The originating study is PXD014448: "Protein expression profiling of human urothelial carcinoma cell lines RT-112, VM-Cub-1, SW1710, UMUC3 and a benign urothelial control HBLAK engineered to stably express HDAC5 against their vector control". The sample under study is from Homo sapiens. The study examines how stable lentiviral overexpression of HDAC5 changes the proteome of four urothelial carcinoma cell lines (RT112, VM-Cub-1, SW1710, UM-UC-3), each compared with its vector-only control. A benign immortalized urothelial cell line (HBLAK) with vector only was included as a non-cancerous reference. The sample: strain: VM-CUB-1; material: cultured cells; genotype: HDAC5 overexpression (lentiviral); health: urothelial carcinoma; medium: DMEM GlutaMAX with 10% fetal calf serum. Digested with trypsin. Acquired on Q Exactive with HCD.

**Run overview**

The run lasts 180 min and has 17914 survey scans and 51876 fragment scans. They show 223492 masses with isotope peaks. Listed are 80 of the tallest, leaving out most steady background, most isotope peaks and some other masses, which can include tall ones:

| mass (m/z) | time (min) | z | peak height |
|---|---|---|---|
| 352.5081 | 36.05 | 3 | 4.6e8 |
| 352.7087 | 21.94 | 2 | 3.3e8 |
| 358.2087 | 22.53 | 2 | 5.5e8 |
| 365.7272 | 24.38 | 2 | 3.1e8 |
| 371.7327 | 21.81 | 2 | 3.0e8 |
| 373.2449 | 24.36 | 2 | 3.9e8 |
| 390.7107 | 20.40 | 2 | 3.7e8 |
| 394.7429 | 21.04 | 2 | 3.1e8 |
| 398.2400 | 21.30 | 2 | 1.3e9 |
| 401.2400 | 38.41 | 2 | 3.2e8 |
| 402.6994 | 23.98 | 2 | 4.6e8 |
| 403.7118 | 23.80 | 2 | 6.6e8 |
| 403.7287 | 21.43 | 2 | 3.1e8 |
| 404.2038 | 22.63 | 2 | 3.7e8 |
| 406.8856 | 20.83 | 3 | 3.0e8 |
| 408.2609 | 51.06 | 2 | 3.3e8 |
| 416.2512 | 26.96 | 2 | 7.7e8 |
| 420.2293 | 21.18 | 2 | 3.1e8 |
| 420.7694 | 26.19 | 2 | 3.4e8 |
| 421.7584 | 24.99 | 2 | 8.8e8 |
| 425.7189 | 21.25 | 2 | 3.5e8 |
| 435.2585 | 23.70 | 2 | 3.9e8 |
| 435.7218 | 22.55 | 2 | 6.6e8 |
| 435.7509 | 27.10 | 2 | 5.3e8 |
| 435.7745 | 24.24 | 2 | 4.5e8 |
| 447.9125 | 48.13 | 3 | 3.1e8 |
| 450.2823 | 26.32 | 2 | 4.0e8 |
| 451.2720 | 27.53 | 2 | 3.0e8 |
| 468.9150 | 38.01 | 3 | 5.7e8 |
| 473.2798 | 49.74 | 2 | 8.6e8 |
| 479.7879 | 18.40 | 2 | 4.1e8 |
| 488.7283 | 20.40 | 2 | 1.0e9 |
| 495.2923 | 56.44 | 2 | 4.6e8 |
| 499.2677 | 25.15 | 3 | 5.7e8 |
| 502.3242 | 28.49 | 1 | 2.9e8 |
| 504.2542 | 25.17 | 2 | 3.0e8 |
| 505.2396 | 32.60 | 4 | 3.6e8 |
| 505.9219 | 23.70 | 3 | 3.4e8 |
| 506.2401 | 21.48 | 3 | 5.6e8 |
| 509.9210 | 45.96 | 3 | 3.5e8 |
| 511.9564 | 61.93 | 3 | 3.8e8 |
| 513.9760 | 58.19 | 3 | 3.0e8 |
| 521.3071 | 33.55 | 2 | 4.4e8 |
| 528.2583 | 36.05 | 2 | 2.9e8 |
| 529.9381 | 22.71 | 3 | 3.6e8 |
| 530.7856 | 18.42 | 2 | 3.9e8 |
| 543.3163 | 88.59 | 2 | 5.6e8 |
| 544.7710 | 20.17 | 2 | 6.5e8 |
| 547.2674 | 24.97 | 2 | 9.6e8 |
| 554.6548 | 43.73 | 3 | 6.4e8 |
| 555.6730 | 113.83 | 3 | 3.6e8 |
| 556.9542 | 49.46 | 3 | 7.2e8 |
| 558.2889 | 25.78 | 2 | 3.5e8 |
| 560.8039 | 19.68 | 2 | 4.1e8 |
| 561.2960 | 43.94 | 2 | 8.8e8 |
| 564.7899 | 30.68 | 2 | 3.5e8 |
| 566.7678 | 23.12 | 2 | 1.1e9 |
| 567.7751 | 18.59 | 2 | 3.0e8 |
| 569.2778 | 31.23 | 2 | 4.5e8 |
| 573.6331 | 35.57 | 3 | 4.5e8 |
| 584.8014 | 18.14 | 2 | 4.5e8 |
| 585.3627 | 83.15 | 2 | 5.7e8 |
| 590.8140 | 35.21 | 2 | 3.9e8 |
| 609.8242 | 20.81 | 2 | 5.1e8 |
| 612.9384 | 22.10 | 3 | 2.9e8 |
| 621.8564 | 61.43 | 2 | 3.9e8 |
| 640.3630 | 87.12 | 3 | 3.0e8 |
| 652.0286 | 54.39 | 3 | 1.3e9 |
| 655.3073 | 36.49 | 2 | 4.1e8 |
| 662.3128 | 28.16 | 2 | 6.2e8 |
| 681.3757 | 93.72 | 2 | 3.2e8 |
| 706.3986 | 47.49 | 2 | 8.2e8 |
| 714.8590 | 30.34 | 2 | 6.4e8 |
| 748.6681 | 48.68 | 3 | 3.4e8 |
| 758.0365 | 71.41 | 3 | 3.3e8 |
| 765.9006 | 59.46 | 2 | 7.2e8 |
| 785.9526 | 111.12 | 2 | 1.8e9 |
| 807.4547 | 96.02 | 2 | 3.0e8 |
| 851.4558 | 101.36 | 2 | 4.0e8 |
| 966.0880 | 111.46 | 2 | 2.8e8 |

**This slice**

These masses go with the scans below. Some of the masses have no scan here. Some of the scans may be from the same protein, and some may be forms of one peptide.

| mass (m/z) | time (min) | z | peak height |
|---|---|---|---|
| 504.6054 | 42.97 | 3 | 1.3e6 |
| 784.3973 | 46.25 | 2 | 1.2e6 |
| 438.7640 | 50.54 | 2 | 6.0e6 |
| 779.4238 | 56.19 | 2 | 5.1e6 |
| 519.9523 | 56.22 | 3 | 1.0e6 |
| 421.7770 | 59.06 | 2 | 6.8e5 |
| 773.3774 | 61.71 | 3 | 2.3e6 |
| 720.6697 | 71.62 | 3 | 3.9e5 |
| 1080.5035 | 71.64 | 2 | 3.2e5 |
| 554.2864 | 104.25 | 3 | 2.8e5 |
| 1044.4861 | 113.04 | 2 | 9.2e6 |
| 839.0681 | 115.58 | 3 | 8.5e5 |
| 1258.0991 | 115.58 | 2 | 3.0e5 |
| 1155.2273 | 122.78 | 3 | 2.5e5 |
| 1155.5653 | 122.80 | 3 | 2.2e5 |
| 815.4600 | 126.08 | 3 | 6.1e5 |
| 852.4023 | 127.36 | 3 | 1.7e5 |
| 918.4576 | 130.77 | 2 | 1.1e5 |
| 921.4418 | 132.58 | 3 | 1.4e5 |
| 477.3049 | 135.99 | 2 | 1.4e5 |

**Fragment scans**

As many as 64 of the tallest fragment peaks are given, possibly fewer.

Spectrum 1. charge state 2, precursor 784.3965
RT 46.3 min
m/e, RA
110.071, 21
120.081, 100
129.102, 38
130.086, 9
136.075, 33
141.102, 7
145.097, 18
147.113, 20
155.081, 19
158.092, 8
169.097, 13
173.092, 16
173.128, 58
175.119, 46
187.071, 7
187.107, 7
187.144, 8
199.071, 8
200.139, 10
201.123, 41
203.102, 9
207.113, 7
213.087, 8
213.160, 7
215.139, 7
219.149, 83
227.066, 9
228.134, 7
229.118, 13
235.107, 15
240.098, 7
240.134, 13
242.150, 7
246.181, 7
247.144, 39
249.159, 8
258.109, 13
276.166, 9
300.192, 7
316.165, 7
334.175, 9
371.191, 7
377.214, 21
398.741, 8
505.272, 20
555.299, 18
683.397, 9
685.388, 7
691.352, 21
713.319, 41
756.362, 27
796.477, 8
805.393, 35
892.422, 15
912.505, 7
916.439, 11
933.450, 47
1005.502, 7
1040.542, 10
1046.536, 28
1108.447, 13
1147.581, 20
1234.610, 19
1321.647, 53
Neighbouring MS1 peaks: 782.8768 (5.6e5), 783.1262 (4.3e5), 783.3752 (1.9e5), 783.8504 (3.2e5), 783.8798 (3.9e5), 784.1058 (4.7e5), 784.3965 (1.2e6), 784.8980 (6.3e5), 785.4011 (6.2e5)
Peak labels:
* 120.081 = imm F
* 219.149 = a2+
* 1321.647 = y11+
* 933.450 = y7+
* 175.119 = y1+
* 247.144 = b2+
* 805.393 = y6+
* 1046.536 = y8+
* 377.214 = y3+
* 691.352 = y5+
* 1147.581 = y9+
* 505.272 = y4+
* 1234.610 = y10+
* 235.107 = FS internal
* 334.175 = b3+
* 276.166 = y2+
* 203.102 = TT internal
* 158.092 = y1-NH3+
* 187.144 = TL-CO internal
* 316.165 = b3-H2O+
* 242.150 = LQ internal
* 207.113 = FS-CO internal
* 215.139 = TL internal
Possible identities:
#1 VFSSTLQNWQTTR (prob. 99%)
Source protein: Exportin-T (XPOT, O43592)

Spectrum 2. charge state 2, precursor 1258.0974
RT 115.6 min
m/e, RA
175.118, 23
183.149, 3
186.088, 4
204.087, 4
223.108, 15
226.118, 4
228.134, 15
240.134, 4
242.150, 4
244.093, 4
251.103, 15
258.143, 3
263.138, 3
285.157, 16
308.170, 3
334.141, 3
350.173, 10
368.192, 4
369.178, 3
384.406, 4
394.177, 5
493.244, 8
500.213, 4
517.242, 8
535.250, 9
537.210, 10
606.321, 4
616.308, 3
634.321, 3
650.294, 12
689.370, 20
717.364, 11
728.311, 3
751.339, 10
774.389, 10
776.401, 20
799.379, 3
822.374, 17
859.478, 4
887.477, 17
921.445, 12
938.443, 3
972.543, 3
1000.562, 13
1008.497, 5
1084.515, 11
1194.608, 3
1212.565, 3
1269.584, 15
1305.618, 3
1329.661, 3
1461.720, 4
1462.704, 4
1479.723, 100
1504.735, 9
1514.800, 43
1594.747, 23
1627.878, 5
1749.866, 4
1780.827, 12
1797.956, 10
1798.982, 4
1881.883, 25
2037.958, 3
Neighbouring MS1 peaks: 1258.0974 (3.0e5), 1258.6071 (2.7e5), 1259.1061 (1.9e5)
Peak labels:
* 1479.723 = y13+
* 1881.883 = y16+
* 1594.747 = b14+
* 175.118 = y1+
* 822.374 = y7+
* 285.157 = VQG internal
* 251.103 = b2+
* 223.108 = a2+
* 228.134 = VQ internal
* 1269.584 = y11+
* 921.445 = b8+
* 650.294 = y5+
* 1780.827 = y15+
* 1084.515 = y9+
* 717.364 = b7-H2O+
* 751.339 = y6+
* 350.173 = b3+
* 537.210 = y4+
* 535.250 = b5+
* 517.242 = b5-H2O+
* 240.134 = GVT-H2O internal
* 186.088 = QG internal
* 1462.704 = y13-NH3+
* 500.213 = TWDP internal
* 1461.720 = y13-H2O+
* 606.321 = a6+
* 258.143 = GVT internal
* 2037.958 = y18+
* 1212.565 = y10+
* 616.308 = b6-H2O+
* 263.138 = YV internal
* 634.321 = b6+
Possible identities:
#1 SYVQGVTWDPLGQYVATLSC(cam)DR (prob. 99%)
Source protein: Chromatin assembly factor 1 subunit B (CHAF1B, Q13112)

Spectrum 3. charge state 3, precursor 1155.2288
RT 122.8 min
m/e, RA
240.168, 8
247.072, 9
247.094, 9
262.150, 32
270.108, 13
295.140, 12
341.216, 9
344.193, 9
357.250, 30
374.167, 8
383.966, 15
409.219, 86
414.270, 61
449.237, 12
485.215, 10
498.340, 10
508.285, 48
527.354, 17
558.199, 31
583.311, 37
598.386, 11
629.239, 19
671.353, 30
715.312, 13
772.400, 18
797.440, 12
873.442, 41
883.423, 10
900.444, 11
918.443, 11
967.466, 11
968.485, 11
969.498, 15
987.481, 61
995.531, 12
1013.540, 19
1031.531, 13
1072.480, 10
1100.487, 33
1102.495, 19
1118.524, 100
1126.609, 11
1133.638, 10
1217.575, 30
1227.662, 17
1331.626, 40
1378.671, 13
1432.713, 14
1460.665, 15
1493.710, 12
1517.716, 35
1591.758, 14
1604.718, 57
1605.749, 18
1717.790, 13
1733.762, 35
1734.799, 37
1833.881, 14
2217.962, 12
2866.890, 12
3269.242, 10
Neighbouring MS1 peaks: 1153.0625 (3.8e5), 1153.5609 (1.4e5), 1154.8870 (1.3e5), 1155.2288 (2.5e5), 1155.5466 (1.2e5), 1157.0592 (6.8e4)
Peak labels:
* 1118.524 = y9+
* 409.219 = y3+
* 987.481 = y8+
* 1604.718 = y14+
* 508.285 = y4+
* 873.442 = y7+
* 1331.626 = y11+
* 1733.762 = y15+
* 1517.716 = y13+
* 1100.487 = y20-H2O++
* 262.150 = y2+
* 1217.575 = y10+
* 671.353 = y5+
* 1013.540 = b10-H2O+
* 772.400 = y6+
* 1227.662 = b12-H2O+
* 1460.665 = y12+
* 270.108 = PDG internal
* 1031.531 = b10+
* 2217.962 = y20+
* 449.237 = b4+
* 1126.609 = b11-H2O+
* 900.444 = b9-H2O+
* 918.443 = b9+
* 485.215 = PAGC(cam)V internal
Possible identities:
#1 LSFTPDGSLLLTPAGC(cam)VESGENVMNTTYVFSR isolated at M+1 (prob. 99%)
Source protein: Chromatin assembly factor 1 subunit B (CHAF1B, Q13112)

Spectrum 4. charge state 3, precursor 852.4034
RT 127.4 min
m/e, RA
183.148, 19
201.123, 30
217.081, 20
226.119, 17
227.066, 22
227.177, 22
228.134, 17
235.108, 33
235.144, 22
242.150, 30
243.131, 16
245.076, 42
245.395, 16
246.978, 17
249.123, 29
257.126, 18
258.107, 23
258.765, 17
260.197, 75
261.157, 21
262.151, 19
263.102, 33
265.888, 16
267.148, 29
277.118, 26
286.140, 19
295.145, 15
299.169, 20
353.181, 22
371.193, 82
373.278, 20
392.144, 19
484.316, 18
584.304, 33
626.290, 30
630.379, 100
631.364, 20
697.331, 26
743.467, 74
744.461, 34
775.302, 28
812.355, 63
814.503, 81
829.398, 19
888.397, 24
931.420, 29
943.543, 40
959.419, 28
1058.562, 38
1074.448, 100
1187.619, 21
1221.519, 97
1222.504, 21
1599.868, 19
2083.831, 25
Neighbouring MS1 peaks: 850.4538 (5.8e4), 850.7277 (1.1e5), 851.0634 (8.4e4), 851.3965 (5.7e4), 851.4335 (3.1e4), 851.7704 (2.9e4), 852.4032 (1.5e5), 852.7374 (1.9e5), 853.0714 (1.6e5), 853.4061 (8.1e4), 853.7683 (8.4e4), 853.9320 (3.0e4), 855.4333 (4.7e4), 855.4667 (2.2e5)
Peak labels:
* 630.379 = y5+
* 1074.448 = b9+
* 1221.519 = b10+
* 371.193 = IEQ internal
* 814.503 = y7+
* 260.197 = y2+
* 743.467 = y6+
* 245.076 = ED internal
* 943.543 = y8+
* 1058.562 = y9+
* 263.102 = b2+
* 235.108 = a2+
* 626.290 = PDHYL internal
* 242.150 = QI internal
* 267.148 = FF-CO internal
* 249.123 = FE-CO internal
* 959.419 = b8+
* 775.302 = b6+
* 697.331 = PDHYLA internal
* 277.118 = FE internal
* 888.397 = b7+
* 258.107 = EQ internal
* 353.181 = IEQ-H2O internal
* 227.066 = ED-H2O internal
* 227.177 = IL internal
* 1187.619 = y10+
* 217.081 = ED-CO internal
* 373.278 = y3+
* 392.144 = FED internal
* 484.316 = y4-NH3+
* 243.131 = IE internal
* 295.145 = FF internal
Possible identities:
#1 FDPDHYLADFFEDEAIEQILK (prob. 99%)
Source protein: Protein SHQ1 homolog (SHQ1, Q6PI26)

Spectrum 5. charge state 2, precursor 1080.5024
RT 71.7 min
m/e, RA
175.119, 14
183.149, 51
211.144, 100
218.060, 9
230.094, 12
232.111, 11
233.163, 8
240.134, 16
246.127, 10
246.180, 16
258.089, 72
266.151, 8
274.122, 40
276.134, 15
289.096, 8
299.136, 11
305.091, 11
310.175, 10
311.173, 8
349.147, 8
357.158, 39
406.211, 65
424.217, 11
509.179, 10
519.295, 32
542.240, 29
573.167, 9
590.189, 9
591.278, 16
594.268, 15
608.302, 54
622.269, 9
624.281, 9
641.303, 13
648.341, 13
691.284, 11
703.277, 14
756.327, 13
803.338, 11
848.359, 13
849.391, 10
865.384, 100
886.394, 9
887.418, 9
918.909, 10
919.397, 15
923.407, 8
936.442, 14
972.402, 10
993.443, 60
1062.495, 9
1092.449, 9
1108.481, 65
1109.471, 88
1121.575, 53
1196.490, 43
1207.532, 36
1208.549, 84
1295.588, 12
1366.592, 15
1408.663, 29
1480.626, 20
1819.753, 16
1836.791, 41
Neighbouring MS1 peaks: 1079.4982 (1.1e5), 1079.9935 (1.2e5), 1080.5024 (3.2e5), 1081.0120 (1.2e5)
Peak labels:
* 211.144 = b2+
* 865.384 = y7+
* 608.302 = y5+
* 183.149 = a2+
* 1196.490 = y10+
* 1836.791 = y16+
* 357.158 = PC(cam)V internal
* 542.240 = PC(cam)VNA internal
* 1480.626 = y13+
* 591.278 = y5-NH3+
* 1819.753 = y16-NH3+
* 1366.592 = y12+
* 848.359 = y7-NH3+
* 641.303 = PC(cam)VNAV internal
* 299.136 = PSN internal
* 424.217 = y3+
* 310.175 = y2+
Possible identities:
#1 IPIPC(cam)VNAVDSEPC(cam)PSNYK (prob. 90%)
Source protein: Histone-lysine N-methyltransferase EHMT1 (EHMT1, Q9H9B1)

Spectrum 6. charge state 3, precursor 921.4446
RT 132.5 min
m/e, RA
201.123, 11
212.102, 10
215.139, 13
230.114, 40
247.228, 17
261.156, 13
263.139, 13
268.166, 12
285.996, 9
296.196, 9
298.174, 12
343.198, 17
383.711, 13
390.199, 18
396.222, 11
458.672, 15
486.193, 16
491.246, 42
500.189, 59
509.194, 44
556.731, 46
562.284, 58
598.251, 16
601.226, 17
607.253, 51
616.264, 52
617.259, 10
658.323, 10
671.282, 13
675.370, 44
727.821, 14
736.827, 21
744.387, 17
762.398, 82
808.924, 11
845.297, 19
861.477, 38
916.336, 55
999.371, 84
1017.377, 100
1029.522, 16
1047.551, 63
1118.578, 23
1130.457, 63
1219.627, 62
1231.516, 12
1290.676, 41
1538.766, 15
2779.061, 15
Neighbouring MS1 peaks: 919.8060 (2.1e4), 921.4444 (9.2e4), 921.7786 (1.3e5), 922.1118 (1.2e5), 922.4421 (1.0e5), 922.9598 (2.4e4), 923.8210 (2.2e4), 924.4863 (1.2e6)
Peak labels:
* 1017.377 = b9+
* 999.371 = b9-H2O+
* 762.398 = y8+
* 1130.457 = b10+
* 1047.551 = y10+
* 1219.627 = y12+
* 562.284 = y6+
* 916.336 = b8+
* 675.370 = y7+
* 491.246 = y5+
* 1290.676 = y13+
* 230.114 = TQ internal
* 861.477 = y9+
* 1118.578 = y11+
* 845.297 = b7+
* 390.199 = y4+
* 343.198 = LTQ internal
* 601.226 = b5+
* 744.387 = y8-H2O+
* 1029.522 = y10-H2O+
* 486.193 = b4+
* 215.139 = TL internal
* 1231.516 = b11+
* 201.123 = SL internal
* 212.102 = b2-CH4SO+
Possible identities:
#1 M(ox)QD(-h2o)LDEDATLTQLATAWVSLATGGEK (prob. 55%)
#2 M(ox)QDLD(-h2o)EDATLTQLATAWVSLATGGEK (prob. 25%)
#3 M(ox)QDLDED(-h2o)ATLTQLATAWVSLATGGEK (prob. 5%)
#4 another sequence or form (prob. 15%)
The fragments leave the site open.
Source protein: Coatomer subunit epsilon (COPE, O14579)

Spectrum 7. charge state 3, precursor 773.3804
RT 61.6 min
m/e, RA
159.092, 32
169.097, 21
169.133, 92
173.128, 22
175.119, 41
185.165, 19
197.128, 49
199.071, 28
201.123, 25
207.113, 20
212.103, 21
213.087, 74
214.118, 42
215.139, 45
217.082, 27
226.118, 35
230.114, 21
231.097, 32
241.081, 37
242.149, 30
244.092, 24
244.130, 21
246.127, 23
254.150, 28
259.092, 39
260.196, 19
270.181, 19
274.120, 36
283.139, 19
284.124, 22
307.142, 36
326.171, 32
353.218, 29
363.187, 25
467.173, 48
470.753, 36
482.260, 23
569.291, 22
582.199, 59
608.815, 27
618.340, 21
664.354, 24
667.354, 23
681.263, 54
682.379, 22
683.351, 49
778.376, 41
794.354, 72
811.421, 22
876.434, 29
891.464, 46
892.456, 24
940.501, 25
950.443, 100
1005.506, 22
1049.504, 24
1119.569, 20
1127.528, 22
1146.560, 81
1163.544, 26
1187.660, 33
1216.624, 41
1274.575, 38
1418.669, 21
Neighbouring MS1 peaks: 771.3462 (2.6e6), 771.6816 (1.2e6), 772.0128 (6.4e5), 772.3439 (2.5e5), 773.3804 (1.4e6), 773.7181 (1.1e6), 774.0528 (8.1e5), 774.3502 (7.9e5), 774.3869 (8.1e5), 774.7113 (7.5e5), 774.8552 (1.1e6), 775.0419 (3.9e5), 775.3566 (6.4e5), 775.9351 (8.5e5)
Peak labels:
* 950.443 = y8+
* 1146.560 = y10+
* 794.354 = y6+
* 582.199 = y4+
* 681.263 = y5+
* 683.351 = b6-NH3+
* 467.173 = y3+
* 215.139 = a2+
* 307.142 = y2+
* 353.218 = b3-H2O+
* 254.150 = PVG internal
* 1049.504 = y9+
* 482.260 = b4-H2O+
* 569.291 = b5-H2O+
* 682.379 = b6-H2O+
* 811.421 = b7-NH3+
* 270.181 = GVL internal
Possible identities:
#1 ELKESLQDTQPVGVLVDC(cam)C(cam)K (prob. 90%)
Source protein: RNA cytidine acetyltransferase (NAT10, Q9H0A0)

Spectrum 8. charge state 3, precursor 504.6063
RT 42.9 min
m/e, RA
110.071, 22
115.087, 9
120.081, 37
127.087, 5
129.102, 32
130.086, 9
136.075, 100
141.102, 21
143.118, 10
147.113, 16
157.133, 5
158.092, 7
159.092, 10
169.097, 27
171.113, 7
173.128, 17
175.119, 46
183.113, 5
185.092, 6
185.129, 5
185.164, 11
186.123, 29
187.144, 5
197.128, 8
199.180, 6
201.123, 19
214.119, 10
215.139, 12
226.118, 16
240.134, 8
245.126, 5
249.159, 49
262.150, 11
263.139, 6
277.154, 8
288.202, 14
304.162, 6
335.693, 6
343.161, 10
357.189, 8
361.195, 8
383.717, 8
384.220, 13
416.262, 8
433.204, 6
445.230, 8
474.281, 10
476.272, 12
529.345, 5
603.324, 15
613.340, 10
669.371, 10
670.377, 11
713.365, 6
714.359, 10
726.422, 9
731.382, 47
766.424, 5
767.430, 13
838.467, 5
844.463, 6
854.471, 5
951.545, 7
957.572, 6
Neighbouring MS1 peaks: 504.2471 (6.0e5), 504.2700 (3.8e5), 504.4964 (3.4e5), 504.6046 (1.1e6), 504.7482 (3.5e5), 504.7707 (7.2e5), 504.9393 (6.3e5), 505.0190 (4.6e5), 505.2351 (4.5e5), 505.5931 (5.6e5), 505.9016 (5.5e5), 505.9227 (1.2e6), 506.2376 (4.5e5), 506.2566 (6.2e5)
Peak labels: no assignments
Possible identities: unassigned

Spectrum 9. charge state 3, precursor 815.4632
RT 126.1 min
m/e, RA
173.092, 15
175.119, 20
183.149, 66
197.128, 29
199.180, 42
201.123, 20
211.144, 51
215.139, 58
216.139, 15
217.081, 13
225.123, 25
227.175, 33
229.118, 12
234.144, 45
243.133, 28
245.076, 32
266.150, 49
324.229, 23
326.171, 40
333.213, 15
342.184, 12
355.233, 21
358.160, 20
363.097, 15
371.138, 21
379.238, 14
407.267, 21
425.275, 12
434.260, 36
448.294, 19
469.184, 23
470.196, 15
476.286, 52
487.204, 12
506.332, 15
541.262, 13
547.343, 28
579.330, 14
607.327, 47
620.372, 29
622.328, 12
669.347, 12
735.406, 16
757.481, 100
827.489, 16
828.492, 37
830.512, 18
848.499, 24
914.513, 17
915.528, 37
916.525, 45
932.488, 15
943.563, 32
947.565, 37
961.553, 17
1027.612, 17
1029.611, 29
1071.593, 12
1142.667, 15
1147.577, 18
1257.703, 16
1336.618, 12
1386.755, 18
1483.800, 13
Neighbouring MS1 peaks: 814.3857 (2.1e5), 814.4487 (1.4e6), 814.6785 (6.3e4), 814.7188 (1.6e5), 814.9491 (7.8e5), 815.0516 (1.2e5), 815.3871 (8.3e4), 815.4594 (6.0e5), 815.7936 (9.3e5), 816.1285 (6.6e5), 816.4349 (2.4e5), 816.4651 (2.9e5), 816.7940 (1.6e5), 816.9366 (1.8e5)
Peak labels:
* 757.481 = y7+
* 476.286 = PPAPI internal
* 266.150 = PPA internal
* 607.327 = PPAPIM internal
* 234.144 = y2+
* 199.180 = a2+
* 326.171 = PLD internal
* 434.260 = y4+
* 227.175 = b2+
* 943.563 = y8+
* 620.372 = b6+
* 547.343 = y5+
* 324.229 = PLL internal
* 355.233 = b3+
* 830.512 = b8+
* 1386.755 = y12+
* 961.553 = b9+
* 333.213 = y3+
* 1483.800 = y13+
* 541.262 = PLDTN internal
* 425.275 = PLLT internal
* 342.184 = PIM internal
Possible identities:
#1 LLQPPAPIMPLDTNWPLLTVSK (prob. 99%)
Source protein: Coatomer subunit alpha (COPA, P53621)

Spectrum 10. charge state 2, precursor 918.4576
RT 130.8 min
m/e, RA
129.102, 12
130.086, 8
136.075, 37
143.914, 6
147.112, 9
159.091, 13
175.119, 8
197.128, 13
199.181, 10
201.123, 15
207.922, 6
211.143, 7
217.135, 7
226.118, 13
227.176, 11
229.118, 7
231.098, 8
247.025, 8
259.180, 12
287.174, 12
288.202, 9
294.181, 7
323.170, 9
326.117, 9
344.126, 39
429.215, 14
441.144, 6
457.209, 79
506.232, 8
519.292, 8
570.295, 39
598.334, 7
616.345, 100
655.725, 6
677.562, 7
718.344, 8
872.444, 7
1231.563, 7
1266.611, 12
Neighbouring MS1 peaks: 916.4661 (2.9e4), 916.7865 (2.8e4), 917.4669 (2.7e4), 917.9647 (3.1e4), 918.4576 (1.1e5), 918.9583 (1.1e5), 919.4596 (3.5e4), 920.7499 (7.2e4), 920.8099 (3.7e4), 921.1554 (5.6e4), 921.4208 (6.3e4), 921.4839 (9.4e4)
Peak labels:
* 616.345 = y5+
* 457.209 = b4+
* 344.126 = b3+
* 570.295 = b5+
* 136.075 = imm Y
* 201.123 = TV internal
* 429.215 = a4+
* 226.118 = QP internal
* 129.102 = y1-H2O+
* 1266.611 = y10+
* 227.176 = LL internal
* 199.181 = LL-CO internal
* 326.117 = b3-H2O+
* 323.170 = QPP internal
* 147.112 = y1+
* 130.086 = y1-NH3+
* 519.292 = y4+
* 229.118 = LD internal
* 294.181 = y2+
Possible identities:
#1 C(pyrocam)TVLLMLDYQPPQFK (prob. 70%)
#2 another sequence or form (prob. 30%)
Source protein: SWI/SNF-related matrix-associated actin-dependent regulator of chromatin subfamily D member 1 (SMARCD1, Q96GM5), if the peptide is right

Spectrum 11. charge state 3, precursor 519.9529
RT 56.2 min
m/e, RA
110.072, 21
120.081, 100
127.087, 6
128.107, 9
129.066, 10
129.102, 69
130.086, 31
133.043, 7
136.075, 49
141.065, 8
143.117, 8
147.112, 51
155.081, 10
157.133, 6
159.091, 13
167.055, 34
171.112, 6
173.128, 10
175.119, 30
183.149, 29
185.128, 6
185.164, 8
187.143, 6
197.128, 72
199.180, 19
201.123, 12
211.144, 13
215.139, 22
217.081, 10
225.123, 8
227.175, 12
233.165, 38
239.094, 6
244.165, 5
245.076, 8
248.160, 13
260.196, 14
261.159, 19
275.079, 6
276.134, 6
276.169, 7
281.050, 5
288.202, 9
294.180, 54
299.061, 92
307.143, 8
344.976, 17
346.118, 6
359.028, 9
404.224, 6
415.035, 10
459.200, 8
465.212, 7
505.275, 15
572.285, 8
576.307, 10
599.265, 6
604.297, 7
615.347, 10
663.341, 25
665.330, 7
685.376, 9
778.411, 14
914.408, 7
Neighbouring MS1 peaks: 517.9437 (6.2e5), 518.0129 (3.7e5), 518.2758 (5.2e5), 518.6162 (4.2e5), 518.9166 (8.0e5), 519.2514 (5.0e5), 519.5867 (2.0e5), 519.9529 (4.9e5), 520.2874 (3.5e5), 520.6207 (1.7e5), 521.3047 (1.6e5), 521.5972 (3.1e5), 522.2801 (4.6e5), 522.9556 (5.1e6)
Peak labels:
* 175.119 = y1+
* 663.341 = y6+
* 199.180 = a2+
* 505.275 = y4+
* 227.175 = b2+
* 576.307 = y5+
* 133.043 = imm C(cam)
* 404.224 = y3+
Possible identities:
#1 LLLC(cam)GGAPLSATTQR (prob. 90%)
Source protein: Fatty acid CoA ligase Acsl3 (ACSL3, O95573)

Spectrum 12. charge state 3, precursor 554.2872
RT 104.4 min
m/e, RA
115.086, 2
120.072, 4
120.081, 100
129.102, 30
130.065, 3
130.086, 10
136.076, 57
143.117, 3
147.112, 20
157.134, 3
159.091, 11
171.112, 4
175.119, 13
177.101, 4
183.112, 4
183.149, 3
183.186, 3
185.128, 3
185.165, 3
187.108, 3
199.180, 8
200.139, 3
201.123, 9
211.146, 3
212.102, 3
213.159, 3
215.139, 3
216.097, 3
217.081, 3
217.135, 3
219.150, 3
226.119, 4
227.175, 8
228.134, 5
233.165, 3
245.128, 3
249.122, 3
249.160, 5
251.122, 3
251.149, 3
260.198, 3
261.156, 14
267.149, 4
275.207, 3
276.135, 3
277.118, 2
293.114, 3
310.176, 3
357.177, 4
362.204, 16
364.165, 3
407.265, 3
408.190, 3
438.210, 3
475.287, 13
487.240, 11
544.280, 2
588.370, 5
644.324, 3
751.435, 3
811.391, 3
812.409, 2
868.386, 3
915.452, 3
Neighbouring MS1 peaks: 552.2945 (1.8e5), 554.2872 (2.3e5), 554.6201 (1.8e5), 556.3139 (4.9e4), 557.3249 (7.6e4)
Peak labels:
* 120.081 = imm F
* 136.076 = imm Y
* 129.102 = y1-H2O+
* 147.112 = y1+
* 362.204 = y3+
* 261.156 = y2+
* 475.287 = y4+
* 130.086 = y1-NH3+
* 199.180 = II-CO internal
* 227.175 = II internal
* 588.370 = y5+
* 228.134 = b2+
* 357.177 = b3+
* 215.139 = IT internal
* 200.139 = a2+
* 276.135 = AGF internal
* 751.435 = y6+
* 216.097 = TN internal
* 249.122 = EF-CO internal
* 644.324 = y11-NH3++
* 277.118 = EF internal
Possible identities:
#1 LNEFMAGFYIITNK (prob. 99%)
Source protein: Structural maintenance of chromosomes protein 4 (SMC4, Q9NTJ3)

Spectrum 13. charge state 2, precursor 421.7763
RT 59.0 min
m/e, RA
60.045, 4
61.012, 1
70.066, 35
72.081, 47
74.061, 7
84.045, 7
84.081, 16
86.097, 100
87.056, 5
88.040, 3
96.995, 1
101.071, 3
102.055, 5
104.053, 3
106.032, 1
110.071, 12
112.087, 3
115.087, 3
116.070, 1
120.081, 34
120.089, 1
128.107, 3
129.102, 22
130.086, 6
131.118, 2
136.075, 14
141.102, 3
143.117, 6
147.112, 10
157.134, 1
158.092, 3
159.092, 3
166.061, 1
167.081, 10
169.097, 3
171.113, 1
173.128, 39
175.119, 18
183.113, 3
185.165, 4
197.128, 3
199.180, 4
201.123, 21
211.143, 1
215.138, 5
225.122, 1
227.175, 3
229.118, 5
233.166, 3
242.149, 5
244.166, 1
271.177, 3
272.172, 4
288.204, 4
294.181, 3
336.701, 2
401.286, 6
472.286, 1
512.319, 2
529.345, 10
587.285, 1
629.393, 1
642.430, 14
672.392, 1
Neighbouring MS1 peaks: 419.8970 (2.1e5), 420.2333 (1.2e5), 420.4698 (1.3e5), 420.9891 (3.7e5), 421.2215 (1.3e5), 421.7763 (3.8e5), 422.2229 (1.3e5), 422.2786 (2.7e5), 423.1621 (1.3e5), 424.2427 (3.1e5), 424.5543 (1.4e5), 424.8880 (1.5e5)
Peak labels:
* 86.097 = imm L/I
* 173.128 = a2+
* 201.123 = b2+
* 175.119 = y1+
* 642.430 = y5+
* 529.345 = y4+
* 84.045 = imm Q-NH3
* 401.286 = y3+
* 242.149 = LQ internal
* 199.180 = LL-CO internal
* 60.045 = a1+
* 288.204 = y2+
* 158.092 = y1-NH3+
* 271.177 = y2-NH3+
* 183.113 = b2-H2O+
* 101.071 = imm Q
* 227.175 = LL internal
* 112.087 = imm R-NH3
* 512.319 = y4-NH3+
Possible identities:
#1 SLLQILR (prob. 99%)
Source protein: Low-density lipoprotein receptor-related protein 10 (LRP10, Q7Z4F1)

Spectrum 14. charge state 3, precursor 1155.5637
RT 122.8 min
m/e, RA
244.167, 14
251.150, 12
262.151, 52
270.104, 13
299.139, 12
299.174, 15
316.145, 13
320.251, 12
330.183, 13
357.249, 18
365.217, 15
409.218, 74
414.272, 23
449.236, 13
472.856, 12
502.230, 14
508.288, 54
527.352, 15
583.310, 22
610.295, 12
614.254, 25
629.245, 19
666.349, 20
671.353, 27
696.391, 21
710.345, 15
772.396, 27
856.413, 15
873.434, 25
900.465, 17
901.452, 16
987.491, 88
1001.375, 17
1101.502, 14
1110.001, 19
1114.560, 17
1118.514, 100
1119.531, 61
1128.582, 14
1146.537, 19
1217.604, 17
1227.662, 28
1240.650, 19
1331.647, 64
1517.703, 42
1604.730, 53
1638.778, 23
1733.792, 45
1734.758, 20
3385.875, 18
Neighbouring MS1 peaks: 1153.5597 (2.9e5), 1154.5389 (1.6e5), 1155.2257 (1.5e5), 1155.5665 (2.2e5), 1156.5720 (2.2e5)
Peak labels:
* 1118.514 = y9+
* 987.491 = y8+
* 409.218 = y3+
* 1331.647 = y11+
* 508.288 = y4+
* 1604.730 = y14+
* 262.151 = y2+
* 1733.792 = y15+
* 1517.703 = y13+
* 1227.662 = b12-H2O+
* 671.353 = y5+
* 772.396 = y6+
* 873.434 = y7+
* 583.310 = PDGSLL internal
* 1217.604 = y10+
* 856.413 = y7-NH3+
* 1101.502 = y9-NH3+
* 330.183 = b3-H2O+
* 449.236 = b4+
Possible identities:
#1 LSFTPDGSLLLTPAGC(cam)VESGENVMNTTYVFSR isolated at M+2 (prob. 90%)
Source protein: Chromatin assembly factor 1 subunit B (CHAF1B, Q13112)

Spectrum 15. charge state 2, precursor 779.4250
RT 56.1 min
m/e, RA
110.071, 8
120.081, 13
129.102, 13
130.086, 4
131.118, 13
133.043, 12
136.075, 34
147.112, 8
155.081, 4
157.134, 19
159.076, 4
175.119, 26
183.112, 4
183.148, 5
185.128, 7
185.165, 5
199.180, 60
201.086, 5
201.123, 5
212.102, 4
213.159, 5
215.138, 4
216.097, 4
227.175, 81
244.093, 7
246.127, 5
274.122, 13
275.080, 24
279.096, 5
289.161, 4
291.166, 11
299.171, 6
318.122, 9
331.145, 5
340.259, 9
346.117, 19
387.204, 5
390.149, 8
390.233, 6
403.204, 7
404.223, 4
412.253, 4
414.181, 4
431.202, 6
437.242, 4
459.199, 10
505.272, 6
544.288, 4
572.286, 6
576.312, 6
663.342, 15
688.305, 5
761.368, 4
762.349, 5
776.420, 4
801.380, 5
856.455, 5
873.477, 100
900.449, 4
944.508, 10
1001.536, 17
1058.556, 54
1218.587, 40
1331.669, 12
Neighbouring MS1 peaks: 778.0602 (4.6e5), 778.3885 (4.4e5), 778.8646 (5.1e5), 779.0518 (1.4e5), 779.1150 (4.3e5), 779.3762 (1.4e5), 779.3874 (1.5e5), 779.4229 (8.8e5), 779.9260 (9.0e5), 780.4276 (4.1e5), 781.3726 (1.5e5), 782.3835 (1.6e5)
Same neutral mass as scan 11, in a different charge state and at about the same time. The peaks in common include scan 11's b2+, y1+, y3+, y4+, y5+ and y6+.
Peak labels:
* 873.477 = y8+
* 227.175 = b2+
* 199.180 = a2+
* 1058.556 = y11+
* 1218.587 = y12+
* 175.119 = y1+
* 275.080 = C(cam)GG internal
* 346.117 = C(cam)GGA internal
* 1001.536 = y10+
* 663.342 = y6+
* 274.122 = LC(cam) internal
* 1331.669 = y13+
* 133.043 = imm C(cam)
* 944.508 = y9+
* 340.259 = b3+
* 505.272 = y4+
* 576.312 = y5+
* 387.204 = LLC(cam) internal
* 246.127 = LC(cam)-CO internal
* 331.145 = LC(cam)G internal
* 201.123 = LS internal
* 856.455 = y8-NH3+
* 183.112 = LS-H2O internal
* 437.242 = y8++
* 404.223 = y3+
* 776.420 = y7+
* 159.076 = SA internal
Possible identities:
#1 LLLC(cam)GGAPLSATTQR (prob. 99%)
Source protein: Fatty acid CoA ligase Acsl3 (ACSL3, O95573)

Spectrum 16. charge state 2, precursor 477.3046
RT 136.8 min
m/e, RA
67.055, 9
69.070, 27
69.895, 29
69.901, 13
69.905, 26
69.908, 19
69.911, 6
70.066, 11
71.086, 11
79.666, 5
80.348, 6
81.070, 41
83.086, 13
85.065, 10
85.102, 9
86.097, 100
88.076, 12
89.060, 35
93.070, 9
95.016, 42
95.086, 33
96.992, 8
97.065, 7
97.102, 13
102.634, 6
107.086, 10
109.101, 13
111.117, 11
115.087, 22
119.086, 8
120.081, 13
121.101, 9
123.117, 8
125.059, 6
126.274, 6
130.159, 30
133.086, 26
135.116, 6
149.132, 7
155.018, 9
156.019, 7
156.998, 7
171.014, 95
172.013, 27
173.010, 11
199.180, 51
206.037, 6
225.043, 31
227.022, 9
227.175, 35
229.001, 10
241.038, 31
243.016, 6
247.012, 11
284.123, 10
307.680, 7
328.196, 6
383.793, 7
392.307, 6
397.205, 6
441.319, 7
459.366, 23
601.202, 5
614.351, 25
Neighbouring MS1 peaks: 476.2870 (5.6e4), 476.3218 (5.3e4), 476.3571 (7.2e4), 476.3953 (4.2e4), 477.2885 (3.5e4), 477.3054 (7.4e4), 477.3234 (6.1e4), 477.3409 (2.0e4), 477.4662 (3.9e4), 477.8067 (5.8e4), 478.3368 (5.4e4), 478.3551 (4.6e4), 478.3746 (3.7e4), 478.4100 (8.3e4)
Peak labels: no assignments
Possible identities: no confident match

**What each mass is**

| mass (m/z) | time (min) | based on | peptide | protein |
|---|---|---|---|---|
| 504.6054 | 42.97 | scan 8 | unassigned | - |
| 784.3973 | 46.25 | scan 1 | VFSSTLQNWQTTR | XPOT |
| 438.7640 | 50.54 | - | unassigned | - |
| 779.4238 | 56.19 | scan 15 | LLLC(cam)GGAPLSATTQR | ACSL3 |
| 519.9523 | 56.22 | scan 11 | LLLC(cam)GGAPLSATTQR | ACSL3 |
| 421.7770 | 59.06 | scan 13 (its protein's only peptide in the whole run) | SLLQILR | LRP10 (rests on one peptide) |
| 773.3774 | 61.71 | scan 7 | ELKESLQDTQPVGVLVDC(cam)C(cam)K | NAT10 |
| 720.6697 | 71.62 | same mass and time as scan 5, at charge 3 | IPIPC(cam)VNAVDSEPC(cam)PSNYK | EHMT1 |
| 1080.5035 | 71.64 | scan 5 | IPIPC(cam)VNAVDSEPC(cam)PSNYK | EHMT1 |
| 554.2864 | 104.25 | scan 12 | LNEFMAGFYIITNK | SMC4 |
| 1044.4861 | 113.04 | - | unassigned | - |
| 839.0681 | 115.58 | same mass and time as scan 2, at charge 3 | SYVQGVTWDPLGQYVATLSC(cam)DR | CHAF1B |
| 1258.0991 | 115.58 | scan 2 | SYVQGVTWDPLGQYVATLSC(cam)DR | CHAF1B |
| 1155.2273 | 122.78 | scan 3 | LSFTPDGSLLLTPAGC(cam)VESGENVMNTTYVFSR isolated at M+1 | CHAF1B |
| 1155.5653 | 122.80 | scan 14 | LSFTPDGSLLLTPAGC(cam)VESGENVMNTTYVFSR isolated at M+2 | CHAF1B |
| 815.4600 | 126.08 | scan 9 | LLQPPAPIMPLDTNWPLLTVSK | COPA |
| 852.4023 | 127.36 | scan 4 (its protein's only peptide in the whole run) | FDPDHYLADFFEDEAIEQILK | SHQ1 (rests on one peptide) |
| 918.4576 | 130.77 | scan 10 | C(pyrocam)TVLLMLDYQPPQFK (uncertain) | SMARCD1, if the peptide is right |
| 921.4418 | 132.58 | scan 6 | M(ox)QD(-h2o)LDEDATLTQLATAWVSLATGGEK (site uncertain) | COPE |
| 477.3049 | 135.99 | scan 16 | unassigned | - |

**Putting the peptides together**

- Scans 2, 3 and 14: 2 peptides of Chromatin assembly factor 1 subunit B (CHAF1B, Q13112). These scans cover residues 172-193 and 240-271 of its 559 residues.